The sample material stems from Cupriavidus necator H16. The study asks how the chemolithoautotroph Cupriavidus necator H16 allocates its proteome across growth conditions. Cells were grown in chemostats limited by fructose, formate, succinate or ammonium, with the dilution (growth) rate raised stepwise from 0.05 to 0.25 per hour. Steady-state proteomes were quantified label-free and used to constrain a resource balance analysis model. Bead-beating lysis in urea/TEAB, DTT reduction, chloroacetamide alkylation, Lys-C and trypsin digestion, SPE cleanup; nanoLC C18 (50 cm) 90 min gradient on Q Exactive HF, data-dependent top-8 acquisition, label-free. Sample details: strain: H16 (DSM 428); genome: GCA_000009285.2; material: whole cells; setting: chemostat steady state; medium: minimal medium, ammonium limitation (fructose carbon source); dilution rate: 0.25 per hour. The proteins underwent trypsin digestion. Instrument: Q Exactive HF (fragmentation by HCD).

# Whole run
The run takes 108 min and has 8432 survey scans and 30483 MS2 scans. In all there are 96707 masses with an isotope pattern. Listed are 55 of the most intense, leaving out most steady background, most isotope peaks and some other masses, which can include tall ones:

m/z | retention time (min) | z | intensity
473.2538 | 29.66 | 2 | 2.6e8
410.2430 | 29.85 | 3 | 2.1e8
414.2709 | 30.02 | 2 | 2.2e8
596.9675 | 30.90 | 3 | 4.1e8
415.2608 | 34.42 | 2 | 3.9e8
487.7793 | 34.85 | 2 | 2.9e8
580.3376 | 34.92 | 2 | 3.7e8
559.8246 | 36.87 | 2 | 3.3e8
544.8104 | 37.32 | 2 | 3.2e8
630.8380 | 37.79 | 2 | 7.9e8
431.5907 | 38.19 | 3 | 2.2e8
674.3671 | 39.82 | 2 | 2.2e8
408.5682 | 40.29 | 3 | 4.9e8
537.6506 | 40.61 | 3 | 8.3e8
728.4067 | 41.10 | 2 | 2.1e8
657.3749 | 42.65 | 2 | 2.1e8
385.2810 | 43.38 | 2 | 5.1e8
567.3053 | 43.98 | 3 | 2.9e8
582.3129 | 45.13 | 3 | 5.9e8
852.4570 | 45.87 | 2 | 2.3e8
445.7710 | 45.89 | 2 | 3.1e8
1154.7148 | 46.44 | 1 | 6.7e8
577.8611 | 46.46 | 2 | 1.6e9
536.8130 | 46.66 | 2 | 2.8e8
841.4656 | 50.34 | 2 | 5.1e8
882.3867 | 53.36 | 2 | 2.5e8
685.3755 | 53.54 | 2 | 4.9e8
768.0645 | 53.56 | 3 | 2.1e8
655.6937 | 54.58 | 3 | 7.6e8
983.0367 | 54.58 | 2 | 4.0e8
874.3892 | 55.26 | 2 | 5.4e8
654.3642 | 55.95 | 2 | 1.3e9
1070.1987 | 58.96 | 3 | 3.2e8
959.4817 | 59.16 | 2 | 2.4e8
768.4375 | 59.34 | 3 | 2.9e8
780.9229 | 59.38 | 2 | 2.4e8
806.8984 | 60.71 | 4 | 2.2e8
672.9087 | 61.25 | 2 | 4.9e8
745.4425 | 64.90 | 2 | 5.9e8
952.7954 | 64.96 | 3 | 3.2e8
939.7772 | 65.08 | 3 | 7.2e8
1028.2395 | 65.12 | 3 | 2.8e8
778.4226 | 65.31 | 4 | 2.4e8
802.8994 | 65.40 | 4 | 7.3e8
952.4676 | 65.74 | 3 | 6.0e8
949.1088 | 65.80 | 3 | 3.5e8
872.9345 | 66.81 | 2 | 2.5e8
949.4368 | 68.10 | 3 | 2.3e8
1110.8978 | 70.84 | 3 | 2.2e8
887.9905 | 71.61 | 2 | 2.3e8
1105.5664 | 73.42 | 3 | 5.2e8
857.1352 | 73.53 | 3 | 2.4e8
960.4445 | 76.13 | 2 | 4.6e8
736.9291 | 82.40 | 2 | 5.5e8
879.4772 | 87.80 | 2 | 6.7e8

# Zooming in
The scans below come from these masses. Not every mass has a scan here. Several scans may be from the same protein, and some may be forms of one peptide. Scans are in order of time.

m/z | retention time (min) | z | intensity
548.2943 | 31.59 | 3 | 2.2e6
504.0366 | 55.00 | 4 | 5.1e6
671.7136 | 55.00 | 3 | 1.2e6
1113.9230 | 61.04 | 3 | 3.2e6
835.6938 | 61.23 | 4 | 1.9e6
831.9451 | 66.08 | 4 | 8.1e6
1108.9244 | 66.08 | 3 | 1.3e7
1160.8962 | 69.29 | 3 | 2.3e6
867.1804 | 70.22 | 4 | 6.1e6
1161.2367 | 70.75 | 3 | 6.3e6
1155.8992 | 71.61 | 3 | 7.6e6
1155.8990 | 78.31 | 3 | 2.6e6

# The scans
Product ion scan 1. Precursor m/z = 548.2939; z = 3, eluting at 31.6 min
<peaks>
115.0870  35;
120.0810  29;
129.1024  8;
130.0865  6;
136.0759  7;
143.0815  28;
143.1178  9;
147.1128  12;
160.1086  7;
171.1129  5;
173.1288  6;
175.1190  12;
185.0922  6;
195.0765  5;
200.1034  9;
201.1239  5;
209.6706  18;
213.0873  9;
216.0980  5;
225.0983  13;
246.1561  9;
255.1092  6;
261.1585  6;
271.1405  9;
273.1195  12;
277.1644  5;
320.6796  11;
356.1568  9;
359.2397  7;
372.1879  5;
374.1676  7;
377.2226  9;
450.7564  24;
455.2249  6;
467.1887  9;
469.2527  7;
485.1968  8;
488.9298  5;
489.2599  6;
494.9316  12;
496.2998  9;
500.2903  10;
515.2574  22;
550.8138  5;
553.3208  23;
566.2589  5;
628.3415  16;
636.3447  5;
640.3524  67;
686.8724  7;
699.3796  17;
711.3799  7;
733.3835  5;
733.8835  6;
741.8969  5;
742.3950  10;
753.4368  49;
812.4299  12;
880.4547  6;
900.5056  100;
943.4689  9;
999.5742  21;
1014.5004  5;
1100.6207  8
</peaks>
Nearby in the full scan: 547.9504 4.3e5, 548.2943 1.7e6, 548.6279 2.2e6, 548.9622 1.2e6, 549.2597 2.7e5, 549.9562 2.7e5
Fragment ions: y1 = 175.1190, y2 = 246.1561, y3 = 359.2397, y4 = 496.2998, y5 = 553.3208, y5^2 = 277.1644, y6 = 640.3524, y6^2 = 320.6796, y7 = 753.4368, y7^2 = 377.2226, y8 = 900.5056, y8^2 = 450.7564, y9 = 999.5742, y9^2 = 500.2903, y10 = 1100.6207, y10^2 = 550.8138, y12^2 = 636.3447, y13^2 = 686.8724, b2 = 143.0815, b3 = 271.1405, b4 = 372.1879, y14-18^2 = 741.8969, a2 = 115.0870, int. TV-28 = 173.1288, int. AQ = 200.1034, int. TV = 201.1239, int. NT = 216.0980, int. TGN-18 = 255.1092, int. FL = 261.1585, int. TGN = 273.1195, int. TGNT = 374.1676, F immonium = 120.0810
Assignment: AAQTGNTVFLSGHIAR
Assignment confidence: 99%
Source protein: Putative translation initiation inhibitor (Endoribonuclease), YjgF-family (H16_A2660, Q0K8D1)

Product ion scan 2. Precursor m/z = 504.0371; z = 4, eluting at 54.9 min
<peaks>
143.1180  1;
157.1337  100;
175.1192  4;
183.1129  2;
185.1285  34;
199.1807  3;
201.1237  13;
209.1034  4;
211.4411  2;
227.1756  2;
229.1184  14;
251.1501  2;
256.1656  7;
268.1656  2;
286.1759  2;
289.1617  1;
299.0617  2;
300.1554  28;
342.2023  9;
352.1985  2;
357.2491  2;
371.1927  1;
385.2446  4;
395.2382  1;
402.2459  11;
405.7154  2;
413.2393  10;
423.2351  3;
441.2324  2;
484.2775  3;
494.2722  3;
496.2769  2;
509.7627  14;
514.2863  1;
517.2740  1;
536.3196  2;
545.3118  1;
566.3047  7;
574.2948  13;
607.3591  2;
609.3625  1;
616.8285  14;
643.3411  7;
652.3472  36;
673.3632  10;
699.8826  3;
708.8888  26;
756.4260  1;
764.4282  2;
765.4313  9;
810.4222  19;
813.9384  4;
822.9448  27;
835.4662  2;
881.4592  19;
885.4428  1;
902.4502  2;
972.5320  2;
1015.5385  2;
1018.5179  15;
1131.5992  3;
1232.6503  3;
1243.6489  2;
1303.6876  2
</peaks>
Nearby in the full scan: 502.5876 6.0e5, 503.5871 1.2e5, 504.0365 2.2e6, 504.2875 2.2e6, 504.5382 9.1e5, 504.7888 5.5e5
Fragment ions: y1 = 175.1192, y2 = 289.1617, y3 = 402.2459, y4 = 517.2740, y5 = 574.2948, y6 = 673.3632, y7 = 810.4222, y7^2 = 405.7154, y8 = 881.4592, y8^2 = 441.2324, y9 = 1018.5179, y9^2 = 509.7627, y10 = 1131.5992, y10^2 = 566.3047, y11 = 1232.6503, y11^2 = 616.8285, y12 = 1303.6876, y12^2 = 652.3472, y13^2 = 708.8888, y14^2 = 765.4313, y15^2 = 822.9448, b2 = 185.1285, b3 = 256.1656, b5 = 484.2775, y12-18^2 = 643.3411, y13-18^2 = 699.8826, y14-18^2 = 756.4260, y15-18^2 = 813.9384, a2 = 157.1337, int. LL-28 = 199.1807, int. ID-28 = 201.1237, int. HA = 209.1034, int. LL = 227.1756, int. ID = 229.1184, int. LH = 251.1501, int. LAT-18 = 268.1656, int. LAT = 286.1759, int. AID = 300.1554, int. IDL = 342.2023, int. TLH = 352.1985, int. IAID = 413.2393, int. ATLH = 423.2351
Assignment: AIAIDLLATLHAHVGDLNR
Assignment confidence: 99%
Source protein: Putative translation initiation inhibitor (Endoribonuclease), YjgF-family (H16_A2660, Q0K8D1)

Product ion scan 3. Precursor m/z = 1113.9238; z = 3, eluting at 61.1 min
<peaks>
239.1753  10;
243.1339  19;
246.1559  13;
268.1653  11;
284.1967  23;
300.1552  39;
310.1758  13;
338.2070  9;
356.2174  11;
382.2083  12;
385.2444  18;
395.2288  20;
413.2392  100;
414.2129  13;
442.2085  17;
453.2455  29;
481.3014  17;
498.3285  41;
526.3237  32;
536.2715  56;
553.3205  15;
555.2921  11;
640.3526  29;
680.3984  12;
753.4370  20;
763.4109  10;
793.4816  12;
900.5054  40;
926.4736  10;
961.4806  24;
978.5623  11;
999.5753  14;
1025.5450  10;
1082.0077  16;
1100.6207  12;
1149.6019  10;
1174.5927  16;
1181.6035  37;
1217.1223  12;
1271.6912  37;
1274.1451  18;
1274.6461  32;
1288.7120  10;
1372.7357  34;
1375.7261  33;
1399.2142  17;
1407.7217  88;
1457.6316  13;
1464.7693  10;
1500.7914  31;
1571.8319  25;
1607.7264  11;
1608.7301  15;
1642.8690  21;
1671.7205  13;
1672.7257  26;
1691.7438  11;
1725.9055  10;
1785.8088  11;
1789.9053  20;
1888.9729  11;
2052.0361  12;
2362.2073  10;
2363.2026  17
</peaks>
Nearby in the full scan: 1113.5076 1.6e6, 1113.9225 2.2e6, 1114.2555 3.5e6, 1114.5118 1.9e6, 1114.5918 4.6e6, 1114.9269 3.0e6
Relative to scan 1, this peptide measures about 1696.89 Da heavier. Recurring here: scan 1's y2, y5, y6, y7, y8, y9 and y10.
Fragment ions: y2 = 246.1559, y5 = 553.3205, y6 = 640.3526, y7 = 753.4370, y8 = 900.5054, y9 = 999.5753, y10 = 1100.6207, y12 = 1271.6912, y13 = 1372.7357, y14 = 1500.7914, y15 = 1571.8319, y16 = 1642.8690, y17 = 1789.9053, y18 = 1888.9729, y19 = 2052.0361, y23 = 2362.2073, y23^2 = 1181.6035, y24^2 = 1217.1223, y25^2 = 1274.1451, y28^2 = 1407.7217, b3 = 284.1967, b4 = 413.2392, b5 = 526.3237, b8 = 793.4816, b10 = 978.5623, y17-64 = 1725.9055, y23-64^2 = 1149.6019, y28-64^2 = 1375.7261, y28-17^2 = 1399.2142, b4-18 = 395.2288, a4 = 385.2444, a5 = 498.3285, int. IE = 243.1339, int. PAV = 268.1653, int. GIE = 300.1552, int. IEL-18 = 338.2070, int. IEL = 356.2174, int. PAVN = 382.2083, int. PAVNA = 453.2455, y25^2 iso1 = 1274.6461, y23 iso1 = 2363.2026
Assignment: LGIELPAVNAPAAAYVM(ox)AAQTGNTVFLSGHIAR
Assignment confidence: 99%
Source protein: Putative translation initiation inhibitor (Endoribonuclease), YjgF-family (H16_A2660, Q0K8D1)

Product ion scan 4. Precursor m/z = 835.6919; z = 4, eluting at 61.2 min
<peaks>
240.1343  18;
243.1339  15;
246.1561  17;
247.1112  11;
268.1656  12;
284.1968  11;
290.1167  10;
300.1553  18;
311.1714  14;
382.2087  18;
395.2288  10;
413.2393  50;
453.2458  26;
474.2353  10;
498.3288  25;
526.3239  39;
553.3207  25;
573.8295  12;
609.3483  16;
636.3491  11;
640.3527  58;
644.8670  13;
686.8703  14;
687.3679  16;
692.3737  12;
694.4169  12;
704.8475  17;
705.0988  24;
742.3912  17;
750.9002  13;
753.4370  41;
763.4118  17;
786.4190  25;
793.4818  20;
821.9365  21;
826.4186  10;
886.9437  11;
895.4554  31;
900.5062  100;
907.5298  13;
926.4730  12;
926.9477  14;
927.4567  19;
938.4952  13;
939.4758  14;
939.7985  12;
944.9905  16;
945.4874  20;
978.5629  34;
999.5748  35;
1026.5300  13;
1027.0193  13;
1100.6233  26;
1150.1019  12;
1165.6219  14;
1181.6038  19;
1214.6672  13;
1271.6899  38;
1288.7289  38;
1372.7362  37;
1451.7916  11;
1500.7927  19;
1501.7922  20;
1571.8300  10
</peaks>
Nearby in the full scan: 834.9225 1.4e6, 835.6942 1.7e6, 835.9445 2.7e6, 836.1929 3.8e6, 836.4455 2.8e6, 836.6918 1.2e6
Same neutral mass as scan 3, in a different charge state and at about the same time. The peaks in common include scan 3's y8, y9, y10, y12, y13, y14, y15 and y23^2.
Fragment ions: y2 = 246.1561, y5 = 553.3207, y6 = 640.3527, y7 = 753.4370, y8 = 900.5062, y9 = 999.5748, y10 = 1100.6233, y11 = 1214.6672, y12 = 1271.6899, y12^2 = 636.3491, y13 = 1372.7362, y13^2 = 686.8703, y14 = 1500.7927, y14^2 = 750.9002, y15 = 1571.8300, y15^2 = 786.4190, y16^2 = 821.9365, y17^2 = 895.4554, y18^2 = 944.9905, y19^2 = 1026.5300, y23^2 = 1181.6038, b3 = 284.1968, b4 = 413.2393, b5 = 526.3239, b7 = 694.4169, b8 = 793.4818, b9 = 907.5298, b10 = 978.5629, b14 = 1288.7289, b15 = 1451.7916, y14-17^2 = 742.3912, y17-17^2 = 886.9437, b4-18 = 395.2288, a5 = 498.3288, int. APA = 240.1343, int. IE = 243.1339, int. VM(ox) = 247.1112, int. PAV = 268.1656, int. M(ox)AA = 290.1167, int. GIE = 300.1553, int. APAA = 311.1714, int. PAVN = 382.2087, int. PAVNA = 453.2458, int. PAAAY = 474.2353, y13^2 iso1 = 687.3679, y18^2 iso1 = 945.4874, y14 iso1 = 1501.7922
Assignment: LGIELPAVNAPAAAYVM(ox)AAQTGNTVFLSGHIAR
Assignment confidence: 99%
Source protein: Putative translation initiation inhibitor (Endoribonuclease), YjgF-family (H16_A2660, Q0K8D1)

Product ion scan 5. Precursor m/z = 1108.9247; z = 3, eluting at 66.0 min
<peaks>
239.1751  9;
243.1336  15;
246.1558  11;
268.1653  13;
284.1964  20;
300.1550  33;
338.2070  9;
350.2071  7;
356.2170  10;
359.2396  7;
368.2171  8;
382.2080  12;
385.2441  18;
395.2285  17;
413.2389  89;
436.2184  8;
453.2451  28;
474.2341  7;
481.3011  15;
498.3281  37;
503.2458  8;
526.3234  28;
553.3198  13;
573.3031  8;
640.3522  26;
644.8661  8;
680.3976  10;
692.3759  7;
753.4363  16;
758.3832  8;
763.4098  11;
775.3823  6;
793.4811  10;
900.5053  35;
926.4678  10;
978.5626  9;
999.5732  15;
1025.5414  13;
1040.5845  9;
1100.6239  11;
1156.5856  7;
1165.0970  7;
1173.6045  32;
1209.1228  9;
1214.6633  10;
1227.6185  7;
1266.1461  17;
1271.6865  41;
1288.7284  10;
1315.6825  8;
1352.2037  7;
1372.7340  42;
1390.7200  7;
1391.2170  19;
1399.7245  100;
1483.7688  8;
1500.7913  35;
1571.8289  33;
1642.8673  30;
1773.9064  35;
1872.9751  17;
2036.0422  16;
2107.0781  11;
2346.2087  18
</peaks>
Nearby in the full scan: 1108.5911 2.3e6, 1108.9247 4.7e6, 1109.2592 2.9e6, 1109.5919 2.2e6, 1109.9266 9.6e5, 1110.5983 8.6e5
Fragment ions: y2 = 246.1558, y3 = 359.2396, y5 = 553.3198, y6 = 640.3522, y7 = 753.4363, y8 = 900.5053, y9 = 999.5732, y10 = 1100.6239, y11 = 1214.6633, y12 = 1271.6865, y13 = 1372.7340, y14 = 1500.7913, y15 = 1571.8289, y16 = 1642.8673, y17 = 1773.9064, y18 = 1872.9751, y19 = 2036.0422, y20 = 2107.0781, y23 = 2346.2087, y23^2 = 1173.6045, y24^2 = 1209.1228, y25^2 = 1266.1461, y26^2 = 1315.6825, y28^2 = 1399.7245, b3 = 284.1964, b4 = 413.2389, b5 = 526.3234, b8 = 793.4811, b10 = 978.5626, b14 = 1288.7284, y7-18^2 = 368.2171, y14-17 = 1483.7688, y23-17^2 = 1165.0970, y28-18^2 = 1390.7200, y28-17^2 = 1391.2170, b4-18 = 395.2285, a4 = 385.2441, a5 = 498.3281, int. IE = 243.1336, int. PAV = 268.1653, int. GIE = 300.1550, int. IEL-18 = 338.2070, int. IEL = 356.2170, int. PAVN = 382.2080, int. PAVNA = 453.2451, int. PAAAY = 474.2341, int. PAAAYV = 573.3031
Assignment: LGIELPAVNAPAAAYVMAAQTGNTVFLSGHIAR via the M+1 peak
Assignment confidence: 99%
Source protein: Putative translation initiation inhibitor (Endoribonuclease), YjgF-family (H16_A2660, Q0K8D1)

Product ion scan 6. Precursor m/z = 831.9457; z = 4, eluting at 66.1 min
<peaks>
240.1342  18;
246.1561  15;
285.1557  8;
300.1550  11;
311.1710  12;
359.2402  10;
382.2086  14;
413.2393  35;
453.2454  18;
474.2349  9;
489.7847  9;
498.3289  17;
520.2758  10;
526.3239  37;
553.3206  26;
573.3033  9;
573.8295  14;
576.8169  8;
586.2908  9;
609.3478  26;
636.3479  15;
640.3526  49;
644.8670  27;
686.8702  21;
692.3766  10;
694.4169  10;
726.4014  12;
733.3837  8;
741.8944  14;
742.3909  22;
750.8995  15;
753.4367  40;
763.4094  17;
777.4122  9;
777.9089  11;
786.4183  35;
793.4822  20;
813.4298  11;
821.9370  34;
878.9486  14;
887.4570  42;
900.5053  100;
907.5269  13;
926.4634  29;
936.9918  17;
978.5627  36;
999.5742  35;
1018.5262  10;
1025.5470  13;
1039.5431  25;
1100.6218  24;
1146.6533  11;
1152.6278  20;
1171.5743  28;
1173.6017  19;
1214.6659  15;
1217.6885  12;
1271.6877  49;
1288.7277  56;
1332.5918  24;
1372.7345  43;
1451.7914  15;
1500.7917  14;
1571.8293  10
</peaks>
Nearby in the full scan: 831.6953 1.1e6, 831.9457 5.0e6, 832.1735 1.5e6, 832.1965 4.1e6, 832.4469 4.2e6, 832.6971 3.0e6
Fragment ions: y2 = 246.1561, y3 = 359.2402, y5 = 553.3206, y6 = 640.3526, y7 = 753.4367, y8 = 900.5053, y9 = 999.5742, y10 = 1100.6218, y11 = 1214.6659, y12 = 1271.6877, y12^2 = 636.3479, y13 = 1372.7345, y13^2 = 686.8702, y14 = 1500.7917, y14^2 = 750.8995, y15 = 1571.8293, y15^2 = 786.4183, y16^2 = 821.9370, y17^2 = 887.4570, y18^2 = 936.9918, y19^2 = 1018.5262, y23^2 = 1173.6017, b4 = 413.2393, b5 = 526.3239, b7 = 694.4169, b8 = 793.4822, b9 = 907.5269, b10 = 978.5627, b12 = 1146.6533, b13 = 1217.6885, b14 = 1288.7277, b15 = 1451.7914, y14-18^2 = 741.8944, y14-17^2 = 742.3909, y15-18^2 = 777.4122, y15-17^2 = 777.9089, y16-17^2 = 813.4298, y17-17^2 = 878.9486, a5 = 498.3289, int. APA = 240.1342, int. AVN = 285.1557, int. GIE = 300.1550, int. APAA = 311.1710, int. PAVN = 382.2086, int. PAVNA = 453.2454, int. PAAAY = 474.2349, int. PAAAYV = 573.3033
Assignment: LGIELPAVNAPAAAYVMAAQTGNTVFLSGHIAR via the M+1 peak
Assignment confidence: 99%
Source protein: Putative translation initiation inhibitor (Endoribonuclease), YjgF-family (H16_A2660, Q0K8D1)

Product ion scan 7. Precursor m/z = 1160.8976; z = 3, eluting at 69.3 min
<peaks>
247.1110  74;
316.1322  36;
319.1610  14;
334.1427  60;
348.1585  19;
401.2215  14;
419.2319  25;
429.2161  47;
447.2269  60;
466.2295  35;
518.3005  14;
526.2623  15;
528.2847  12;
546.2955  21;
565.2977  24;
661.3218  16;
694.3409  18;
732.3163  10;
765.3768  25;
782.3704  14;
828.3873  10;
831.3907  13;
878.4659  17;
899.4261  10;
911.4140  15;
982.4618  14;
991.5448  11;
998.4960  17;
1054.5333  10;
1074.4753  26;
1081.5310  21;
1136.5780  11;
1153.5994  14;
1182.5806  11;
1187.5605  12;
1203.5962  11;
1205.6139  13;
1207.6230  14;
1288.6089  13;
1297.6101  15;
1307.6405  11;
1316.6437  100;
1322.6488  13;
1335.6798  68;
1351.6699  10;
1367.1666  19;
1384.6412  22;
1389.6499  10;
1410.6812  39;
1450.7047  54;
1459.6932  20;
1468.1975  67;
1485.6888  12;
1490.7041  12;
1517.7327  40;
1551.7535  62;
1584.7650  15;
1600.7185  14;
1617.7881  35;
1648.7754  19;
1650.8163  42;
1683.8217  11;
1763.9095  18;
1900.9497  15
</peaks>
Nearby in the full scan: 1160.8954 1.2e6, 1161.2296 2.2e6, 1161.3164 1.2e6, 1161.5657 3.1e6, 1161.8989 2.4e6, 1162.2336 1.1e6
Fragment ions: y3 = 319.1610, y4 = 466.2295, y5 = 565.2977, y6 = 694.3409, y7 = 765.3768, y8 = 878.4659, y9 = 991.5448, y11 = 1207.6230, y13 = 1335.6798, y14 = 1450.7047, y15 = 1551.7535, y16 = 1650.8163, y17 = 1763.9095, y18 = 1900.9497, y22^2 = 1203.5962, y24^2 = 1316.6437, y25^2 = 1367.1666, y26^2 = 1410.6812, y27^2 = 1468.1975, y28^2 = 1517.7327, y30^2 = 1617.7881, b2 = 247.1110, b3 = 334.1427, b4 = 447.2269, b5 = 546.2955, b6 = 661.3218, y24-18^2 = 1307.6405, y27-17^2 = 1459.6932, b3-18 = 316.1322, b4-18 = 429.2161, b5-18 = 528.2847, b8-18 = 831.3907, a4 = 419.2319, a5 = 518.3005, int. M(ox)SL = 348.1585, int. PEFTEQ = 732.3163
Assignment: VM(ox)SLVN(deam)STPEFTEQHLVTN(deam)GASELLAEVFGDK
Assignment confidence: 99%
Source protein: Putative translation initiation inhibitor (Endoribonuclease), YjgF-family (H16_A2660, Q0K8D1)

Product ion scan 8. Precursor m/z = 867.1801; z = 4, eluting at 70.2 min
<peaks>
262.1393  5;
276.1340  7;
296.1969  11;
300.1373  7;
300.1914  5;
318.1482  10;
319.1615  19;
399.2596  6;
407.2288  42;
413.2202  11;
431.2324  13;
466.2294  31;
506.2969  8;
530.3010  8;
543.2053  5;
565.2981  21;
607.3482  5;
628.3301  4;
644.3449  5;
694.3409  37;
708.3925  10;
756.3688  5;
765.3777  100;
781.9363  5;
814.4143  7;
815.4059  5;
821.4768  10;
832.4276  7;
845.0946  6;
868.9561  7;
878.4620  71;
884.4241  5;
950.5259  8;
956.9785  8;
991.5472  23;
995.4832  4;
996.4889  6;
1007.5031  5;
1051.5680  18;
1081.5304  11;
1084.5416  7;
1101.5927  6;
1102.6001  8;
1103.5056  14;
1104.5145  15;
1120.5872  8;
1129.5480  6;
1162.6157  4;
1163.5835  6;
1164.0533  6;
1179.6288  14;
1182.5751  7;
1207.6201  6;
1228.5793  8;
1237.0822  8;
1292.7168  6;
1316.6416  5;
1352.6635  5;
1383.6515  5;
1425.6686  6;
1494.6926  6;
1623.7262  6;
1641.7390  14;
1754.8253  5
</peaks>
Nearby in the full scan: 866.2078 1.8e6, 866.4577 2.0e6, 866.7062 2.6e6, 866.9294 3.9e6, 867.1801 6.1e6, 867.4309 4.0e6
Fragment ions: y2 = 262.1393, y3 = 319.1615, y4 = 466.2294, y5 = 565.2981, y6 = 694.3409, y7 = 765.3777, y8 = 878.4620, y9 = 991.5472, y10 = 1120.5872, y11 = 1207.6201, y24^2 = 1316.6416, b3 = 318.1482, b4 = 431.2324, b5 = 530.3010, b6 = 644.3449, b8 = 832.4276, b17^2 = 956.9785, b18^2 = 1007.5031, b23^2 = 1237.0822, b3-18 = 300.1373, b4-18 = 413.2202, b8-18 = 814.4143, b22-17^2 = 1164.0533, b23-17^2 = 1228.5793, int. SLV = 300.1914
Assignment: VMSLVNSTPEFTEQHLVTN(deam)GASELLAEVFGDK via the M+2 peak
Assignment confidence: 90%
Source protein: Putative translation initiation inhibitor (Endoribonuclease), YjgF-family (H16_A2660, Q0K8D1)

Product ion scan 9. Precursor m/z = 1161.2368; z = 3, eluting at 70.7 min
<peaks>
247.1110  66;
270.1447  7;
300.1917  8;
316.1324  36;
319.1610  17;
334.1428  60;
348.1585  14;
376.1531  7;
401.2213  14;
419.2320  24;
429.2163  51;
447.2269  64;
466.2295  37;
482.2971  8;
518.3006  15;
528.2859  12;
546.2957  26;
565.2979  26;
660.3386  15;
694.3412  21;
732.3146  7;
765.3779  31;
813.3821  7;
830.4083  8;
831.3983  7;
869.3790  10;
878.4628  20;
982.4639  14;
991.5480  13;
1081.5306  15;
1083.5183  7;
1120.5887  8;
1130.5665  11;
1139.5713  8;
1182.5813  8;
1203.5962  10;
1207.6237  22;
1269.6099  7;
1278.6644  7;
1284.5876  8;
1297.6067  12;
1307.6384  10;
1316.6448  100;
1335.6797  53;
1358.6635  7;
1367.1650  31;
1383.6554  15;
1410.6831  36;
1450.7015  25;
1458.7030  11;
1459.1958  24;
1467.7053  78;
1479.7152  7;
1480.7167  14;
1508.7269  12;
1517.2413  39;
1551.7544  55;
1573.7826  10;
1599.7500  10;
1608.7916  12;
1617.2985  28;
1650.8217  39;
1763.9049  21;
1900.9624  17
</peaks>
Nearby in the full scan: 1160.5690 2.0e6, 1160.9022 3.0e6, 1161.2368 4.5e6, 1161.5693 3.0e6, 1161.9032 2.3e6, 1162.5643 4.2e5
Fragment ions: y3 = 319.1610, y4 = 466.2295, y5 = 565.2979, y6 = 694.3412, y7 = 765.3779, y8 = 878.4628, y9 = 991.5480, y10 = 1120.5887, y11 = 1207.6237, y12 = 1278.6644, y13 = 1335.6797, y14 = 1450.7015, y15 = 1551.7544, y16 = 1650.8217, y17 = 1763.9049, y18 = 1900.9624, y22^2 = 1203.5962, y24^2 = 1316.6448, y25^2 = 1367.1650, y26^2 = 1410.6831, y27^2 = 1467.7053, y28^2 = 1517.2413, y29^2 = 1573.7826, y30^2 = 1617.2985, b2 = 247.1110, b3 = 334.1428, b4 = 447.2269, b5 = 546.2957, b6 = 660.3386, y24-18^2 = 1307.6384, y25-17^2 = 1358.6635, y27-18^2 = 1458.7030, y27-17^2 = 1459.1958, y28-17^2 = 1508.7269, y30-17^2 = 1608.7916, b3-64 = 270.1447, b3-18 = 316.1324, b4-18 = 429.2163, b5-64 = 482.2971, b5-18 = 528.2859, b8-18 = 830.4083, b8-17 = 831.3983, a4 = 419.2320, a5 = 518.3006, int. SLV = 300.1917, int. M(ox)SL = 348.1585
Assignment: VM(ox)SLVNSTPEFTEQHLVTN(deam)GASELLAEVFGDK via the M+2 peak
Assignment confidence: 90%
Source protein: Putative translation initiation inhibitor (Endoribonuclease), YjgF-family (H16_A2660, Q0K8D1)

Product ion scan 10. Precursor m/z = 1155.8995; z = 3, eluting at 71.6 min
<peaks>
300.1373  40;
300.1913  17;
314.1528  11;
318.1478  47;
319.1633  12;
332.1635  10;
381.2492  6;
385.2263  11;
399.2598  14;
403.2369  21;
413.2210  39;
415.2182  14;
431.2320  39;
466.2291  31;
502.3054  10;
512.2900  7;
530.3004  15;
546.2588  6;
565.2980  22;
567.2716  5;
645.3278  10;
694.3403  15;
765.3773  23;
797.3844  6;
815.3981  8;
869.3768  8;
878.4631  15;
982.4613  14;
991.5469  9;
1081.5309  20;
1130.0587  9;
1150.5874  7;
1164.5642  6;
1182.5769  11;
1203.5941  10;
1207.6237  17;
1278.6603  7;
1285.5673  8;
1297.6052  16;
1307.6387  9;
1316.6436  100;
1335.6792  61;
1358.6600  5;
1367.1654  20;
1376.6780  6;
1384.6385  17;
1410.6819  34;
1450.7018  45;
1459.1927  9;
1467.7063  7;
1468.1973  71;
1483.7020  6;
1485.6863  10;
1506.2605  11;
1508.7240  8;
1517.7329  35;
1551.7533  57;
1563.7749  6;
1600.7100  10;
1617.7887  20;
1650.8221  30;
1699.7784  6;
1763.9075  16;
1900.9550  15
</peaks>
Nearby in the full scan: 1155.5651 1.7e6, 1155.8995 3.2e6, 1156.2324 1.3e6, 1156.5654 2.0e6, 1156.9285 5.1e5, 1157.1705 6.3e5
Fragment ions: y3 = 319.1633, y4 = 466.2291, y5 = 565.2980, y6 = 694.3403, y7 = 765.3773, y8 = 878.4631, y9 = 991.5469, y11 = 1207.6237, y12 = 1278.6603, y13 = 1335.6792, y14 = 1450.7018, y15 = 1551.7533, y16 = 1650.8221, y17 = 1763.9075, y18 = 1900.9550, y21^2 = 1130.0587, y22^2 = 1203.5941, y24^2 = 1316.6436, y25^2 = 1367.1654, y26^2 = 1410.6819, y27^2 = 1467.7063, b3 = 318.1478, b4 = 431.2320, b5 = 530.3004, y24-18^2 = 1307.6387, y25-17^2 = 1358.6600, y27-17^2 = 1459.1927, y28-17^2 = 1508.7240, b3-18 = 300.1373, b4-18 = 413.2210, b5-18 = 512.2900, b8-17 = 815.3981, b26-18^2 = 1376.6780, a4 = 403.2369, a5 = 502.3054, int. SLV = 300.1913, int. MSL-18 = 314.1528, int. MSL = 332.1635, y27^2 iso1 = 1468.1973
Assignment: VMSLVNSTPEFTEQHLVTN(deam)GASELLAEVFGDK via the M+2 peak
Assignment confidence: 90%
Source protein: Putative translation initiation inhibitor (Endoribonuclease), YjgF-family (H16_A2660, Q0K8D1)

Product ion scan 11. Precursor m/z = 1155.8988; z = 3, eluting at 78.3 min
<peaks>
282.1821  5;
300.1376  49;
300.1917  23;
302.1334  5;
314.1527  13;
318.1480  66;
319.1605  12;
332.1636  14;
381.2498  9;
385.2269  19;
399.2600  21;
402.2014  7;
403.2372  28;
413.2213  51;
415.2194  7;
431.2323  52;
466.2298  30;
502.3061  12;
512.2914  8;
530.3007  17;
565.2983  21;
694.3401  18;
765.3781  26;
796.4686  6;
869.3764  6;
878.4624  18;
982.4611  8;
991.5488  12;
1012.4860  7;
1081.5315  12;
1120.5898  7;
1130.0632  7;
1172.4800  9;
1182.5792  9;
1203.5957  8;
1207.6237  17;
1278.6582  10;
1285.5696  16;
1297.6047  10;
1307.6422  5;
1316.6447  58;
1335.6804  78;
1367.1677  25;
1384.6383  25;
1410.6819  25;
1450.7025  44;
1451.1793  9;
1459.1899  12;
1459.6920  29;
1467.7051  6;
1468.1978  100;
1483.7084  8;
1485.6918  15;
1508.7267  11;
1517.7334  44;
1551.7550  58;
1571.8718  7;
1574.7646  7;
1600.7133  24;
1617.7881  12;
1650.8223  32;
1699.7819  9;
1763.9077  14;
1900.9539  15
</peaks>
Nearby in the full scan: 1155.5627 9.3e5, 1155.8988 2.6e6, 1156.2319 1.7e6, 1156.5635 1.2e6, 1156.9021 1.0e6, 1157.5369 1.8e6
Fragment ions: y3 = 319.1605, y4 = 466.2298, y5 = 565.2983, y6 = 694.3401, y7 = 765.3781, y8 = 878.4624, y9 = 991.5488, y10 = 1120.5898, y11 = 1207.6237, y12 = 1278.6582, y13 = 1335.6804, y14 = 1450.7025, y15 = 1551.7550, y16 = 1650.8223, y17 = 1763.9077, y18 = 1900.9539, y21^2 = 1130.0632, y22^2 = 1203.5957, y24^2 = 1316.6447, y25^2 = 1367.1677, y26^2 = 1410.6819, y27^2 = 1467.7051, b3 = 318.1480, b4 = 431.2323, b5 = 530.3007, y3-17 = 302.1334, y24-18^2 = 1307.6422, y27-17^2 = 1459.1899, y28-17^2 = 1508.7267, b3-18 = 300.1376, b4-18 = 413.2213, b5-18 = 512.2914, a4 = 403.2372, a5 = 502.3061, int. SLV-18 = 282.1821, int. SLV = 300.1917, int. MSL-18 = 314.1527, int. MSL = 332.1636, int. VNST = 402.2014, y27-17^2 iso1 = 1459.6920, y27^2 iso1 = 1468.1978
Assignment: VMSLVNSTPEFTEQHLVTN(deam)GASELLAEVFGDK via the M+2 peak
Assignment confidence: 90%
Source protein: Putative translation initiation inhibitor (Endoribonuclease), YjgF-family (H16_A2660, Q0K8D1)

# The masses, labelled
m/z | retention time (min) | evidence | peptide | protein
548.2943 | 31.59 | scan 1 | AAQTGNTVFLSGHIAR | Putative translation initiation inhibitor (Endoribonuclease), YjgF-family (Q0K8D1)
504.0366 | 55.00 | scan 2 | AIAIDLLATLHAHVGDLNR | Putative translation initiation inhibitor (Endoribonuclease), YjgF-family (Q0K8D1)
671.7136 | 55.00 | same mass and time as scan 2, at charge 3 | AIAIDLLATLHAHVGDLNR | Putative translation initiation inhibitor (Endoribonuclease), YjgF-family (Q0K8D1)
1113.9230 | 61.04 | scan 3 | LGIELPAVNAPAAAYVM(ox)AAQTGNTVFLSGHIAR | Putative translation initiation inhibitor (Endoribonuclease), YjgF-family (Q0K8D1)
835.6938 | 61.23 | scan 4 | LGIELPAVNAPAAAYVM(ox)AAQTGNTVFLSGHIAR | Putative translation initiation inhibitor (Endoribonuclease), YjgF-family (Q0K8D1)
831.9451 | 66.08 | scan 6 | LGIELPAVNAPAAAYVMAAQTGNTVFLSGHIAR via the M+1 peak | Putative translation initiation inhibitor (Endoribonuclease), YjgF-family (Q0K8D1)
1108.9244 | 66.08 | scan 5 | LGIELPAVNAPAAAYVMAAQTGNTVFLSGHIAR via the M+1 peak | Putative translation initiation inhibitor (Endoribonuclease), YjgF-family (Q0K8D1)
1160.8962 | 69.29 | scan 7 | VM(ox)SLVN(deam)STPEFTEQHLVTN(deam)GASELLAEVFGDK | Putative translation initiation inhibitor (Endoribonuclease), YjgF-family (Q0K8D1)
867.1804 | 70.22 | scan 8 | VMSLVNSTPEFTEQHLVTN(deam)GASELLAEVFGDK via the M+2 peak | Putative translation initiation inhibitor (Endoribonuclease), YjgF-family (Q0K8D1)
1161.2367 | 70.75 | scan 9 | VM(ox)SLVNSTPEFTEQHLVTN(deam)GASELLAEVFGDK via the M+2 peak | Putative translation initiation inhibitor (Endoribonuclease), YjgF-family (Q0K8D1)
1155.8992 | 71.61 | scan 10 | VMSLVNSTPEFTEQHLVTN(deam)GASELLAEVFGDK via the M+2 peak | Putative translation initiation inhibitor (Endoribonuclease), YjgF-family (Q0K8D1)
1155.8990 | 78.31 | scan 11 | VMSLVNSTPEFTEQHLVTN(deam)GASELLAEVFGDK via the M+2 peak | Putative translation initiation inhibitor (Endoribonuclease), YjgF-family (Q0K8D1)

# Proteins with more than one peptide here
- Scans 1, 2, 3, 4, 5, 6, 7, 8, 9, 10 and 11: 4 peptides of Putative translation initiation inhibitor (Endoribonuclease), YjgF-family (H16_A2660, Q0K8D1). These scans cover residues 10-42, 67-85 and 92-123 of its 153 residues.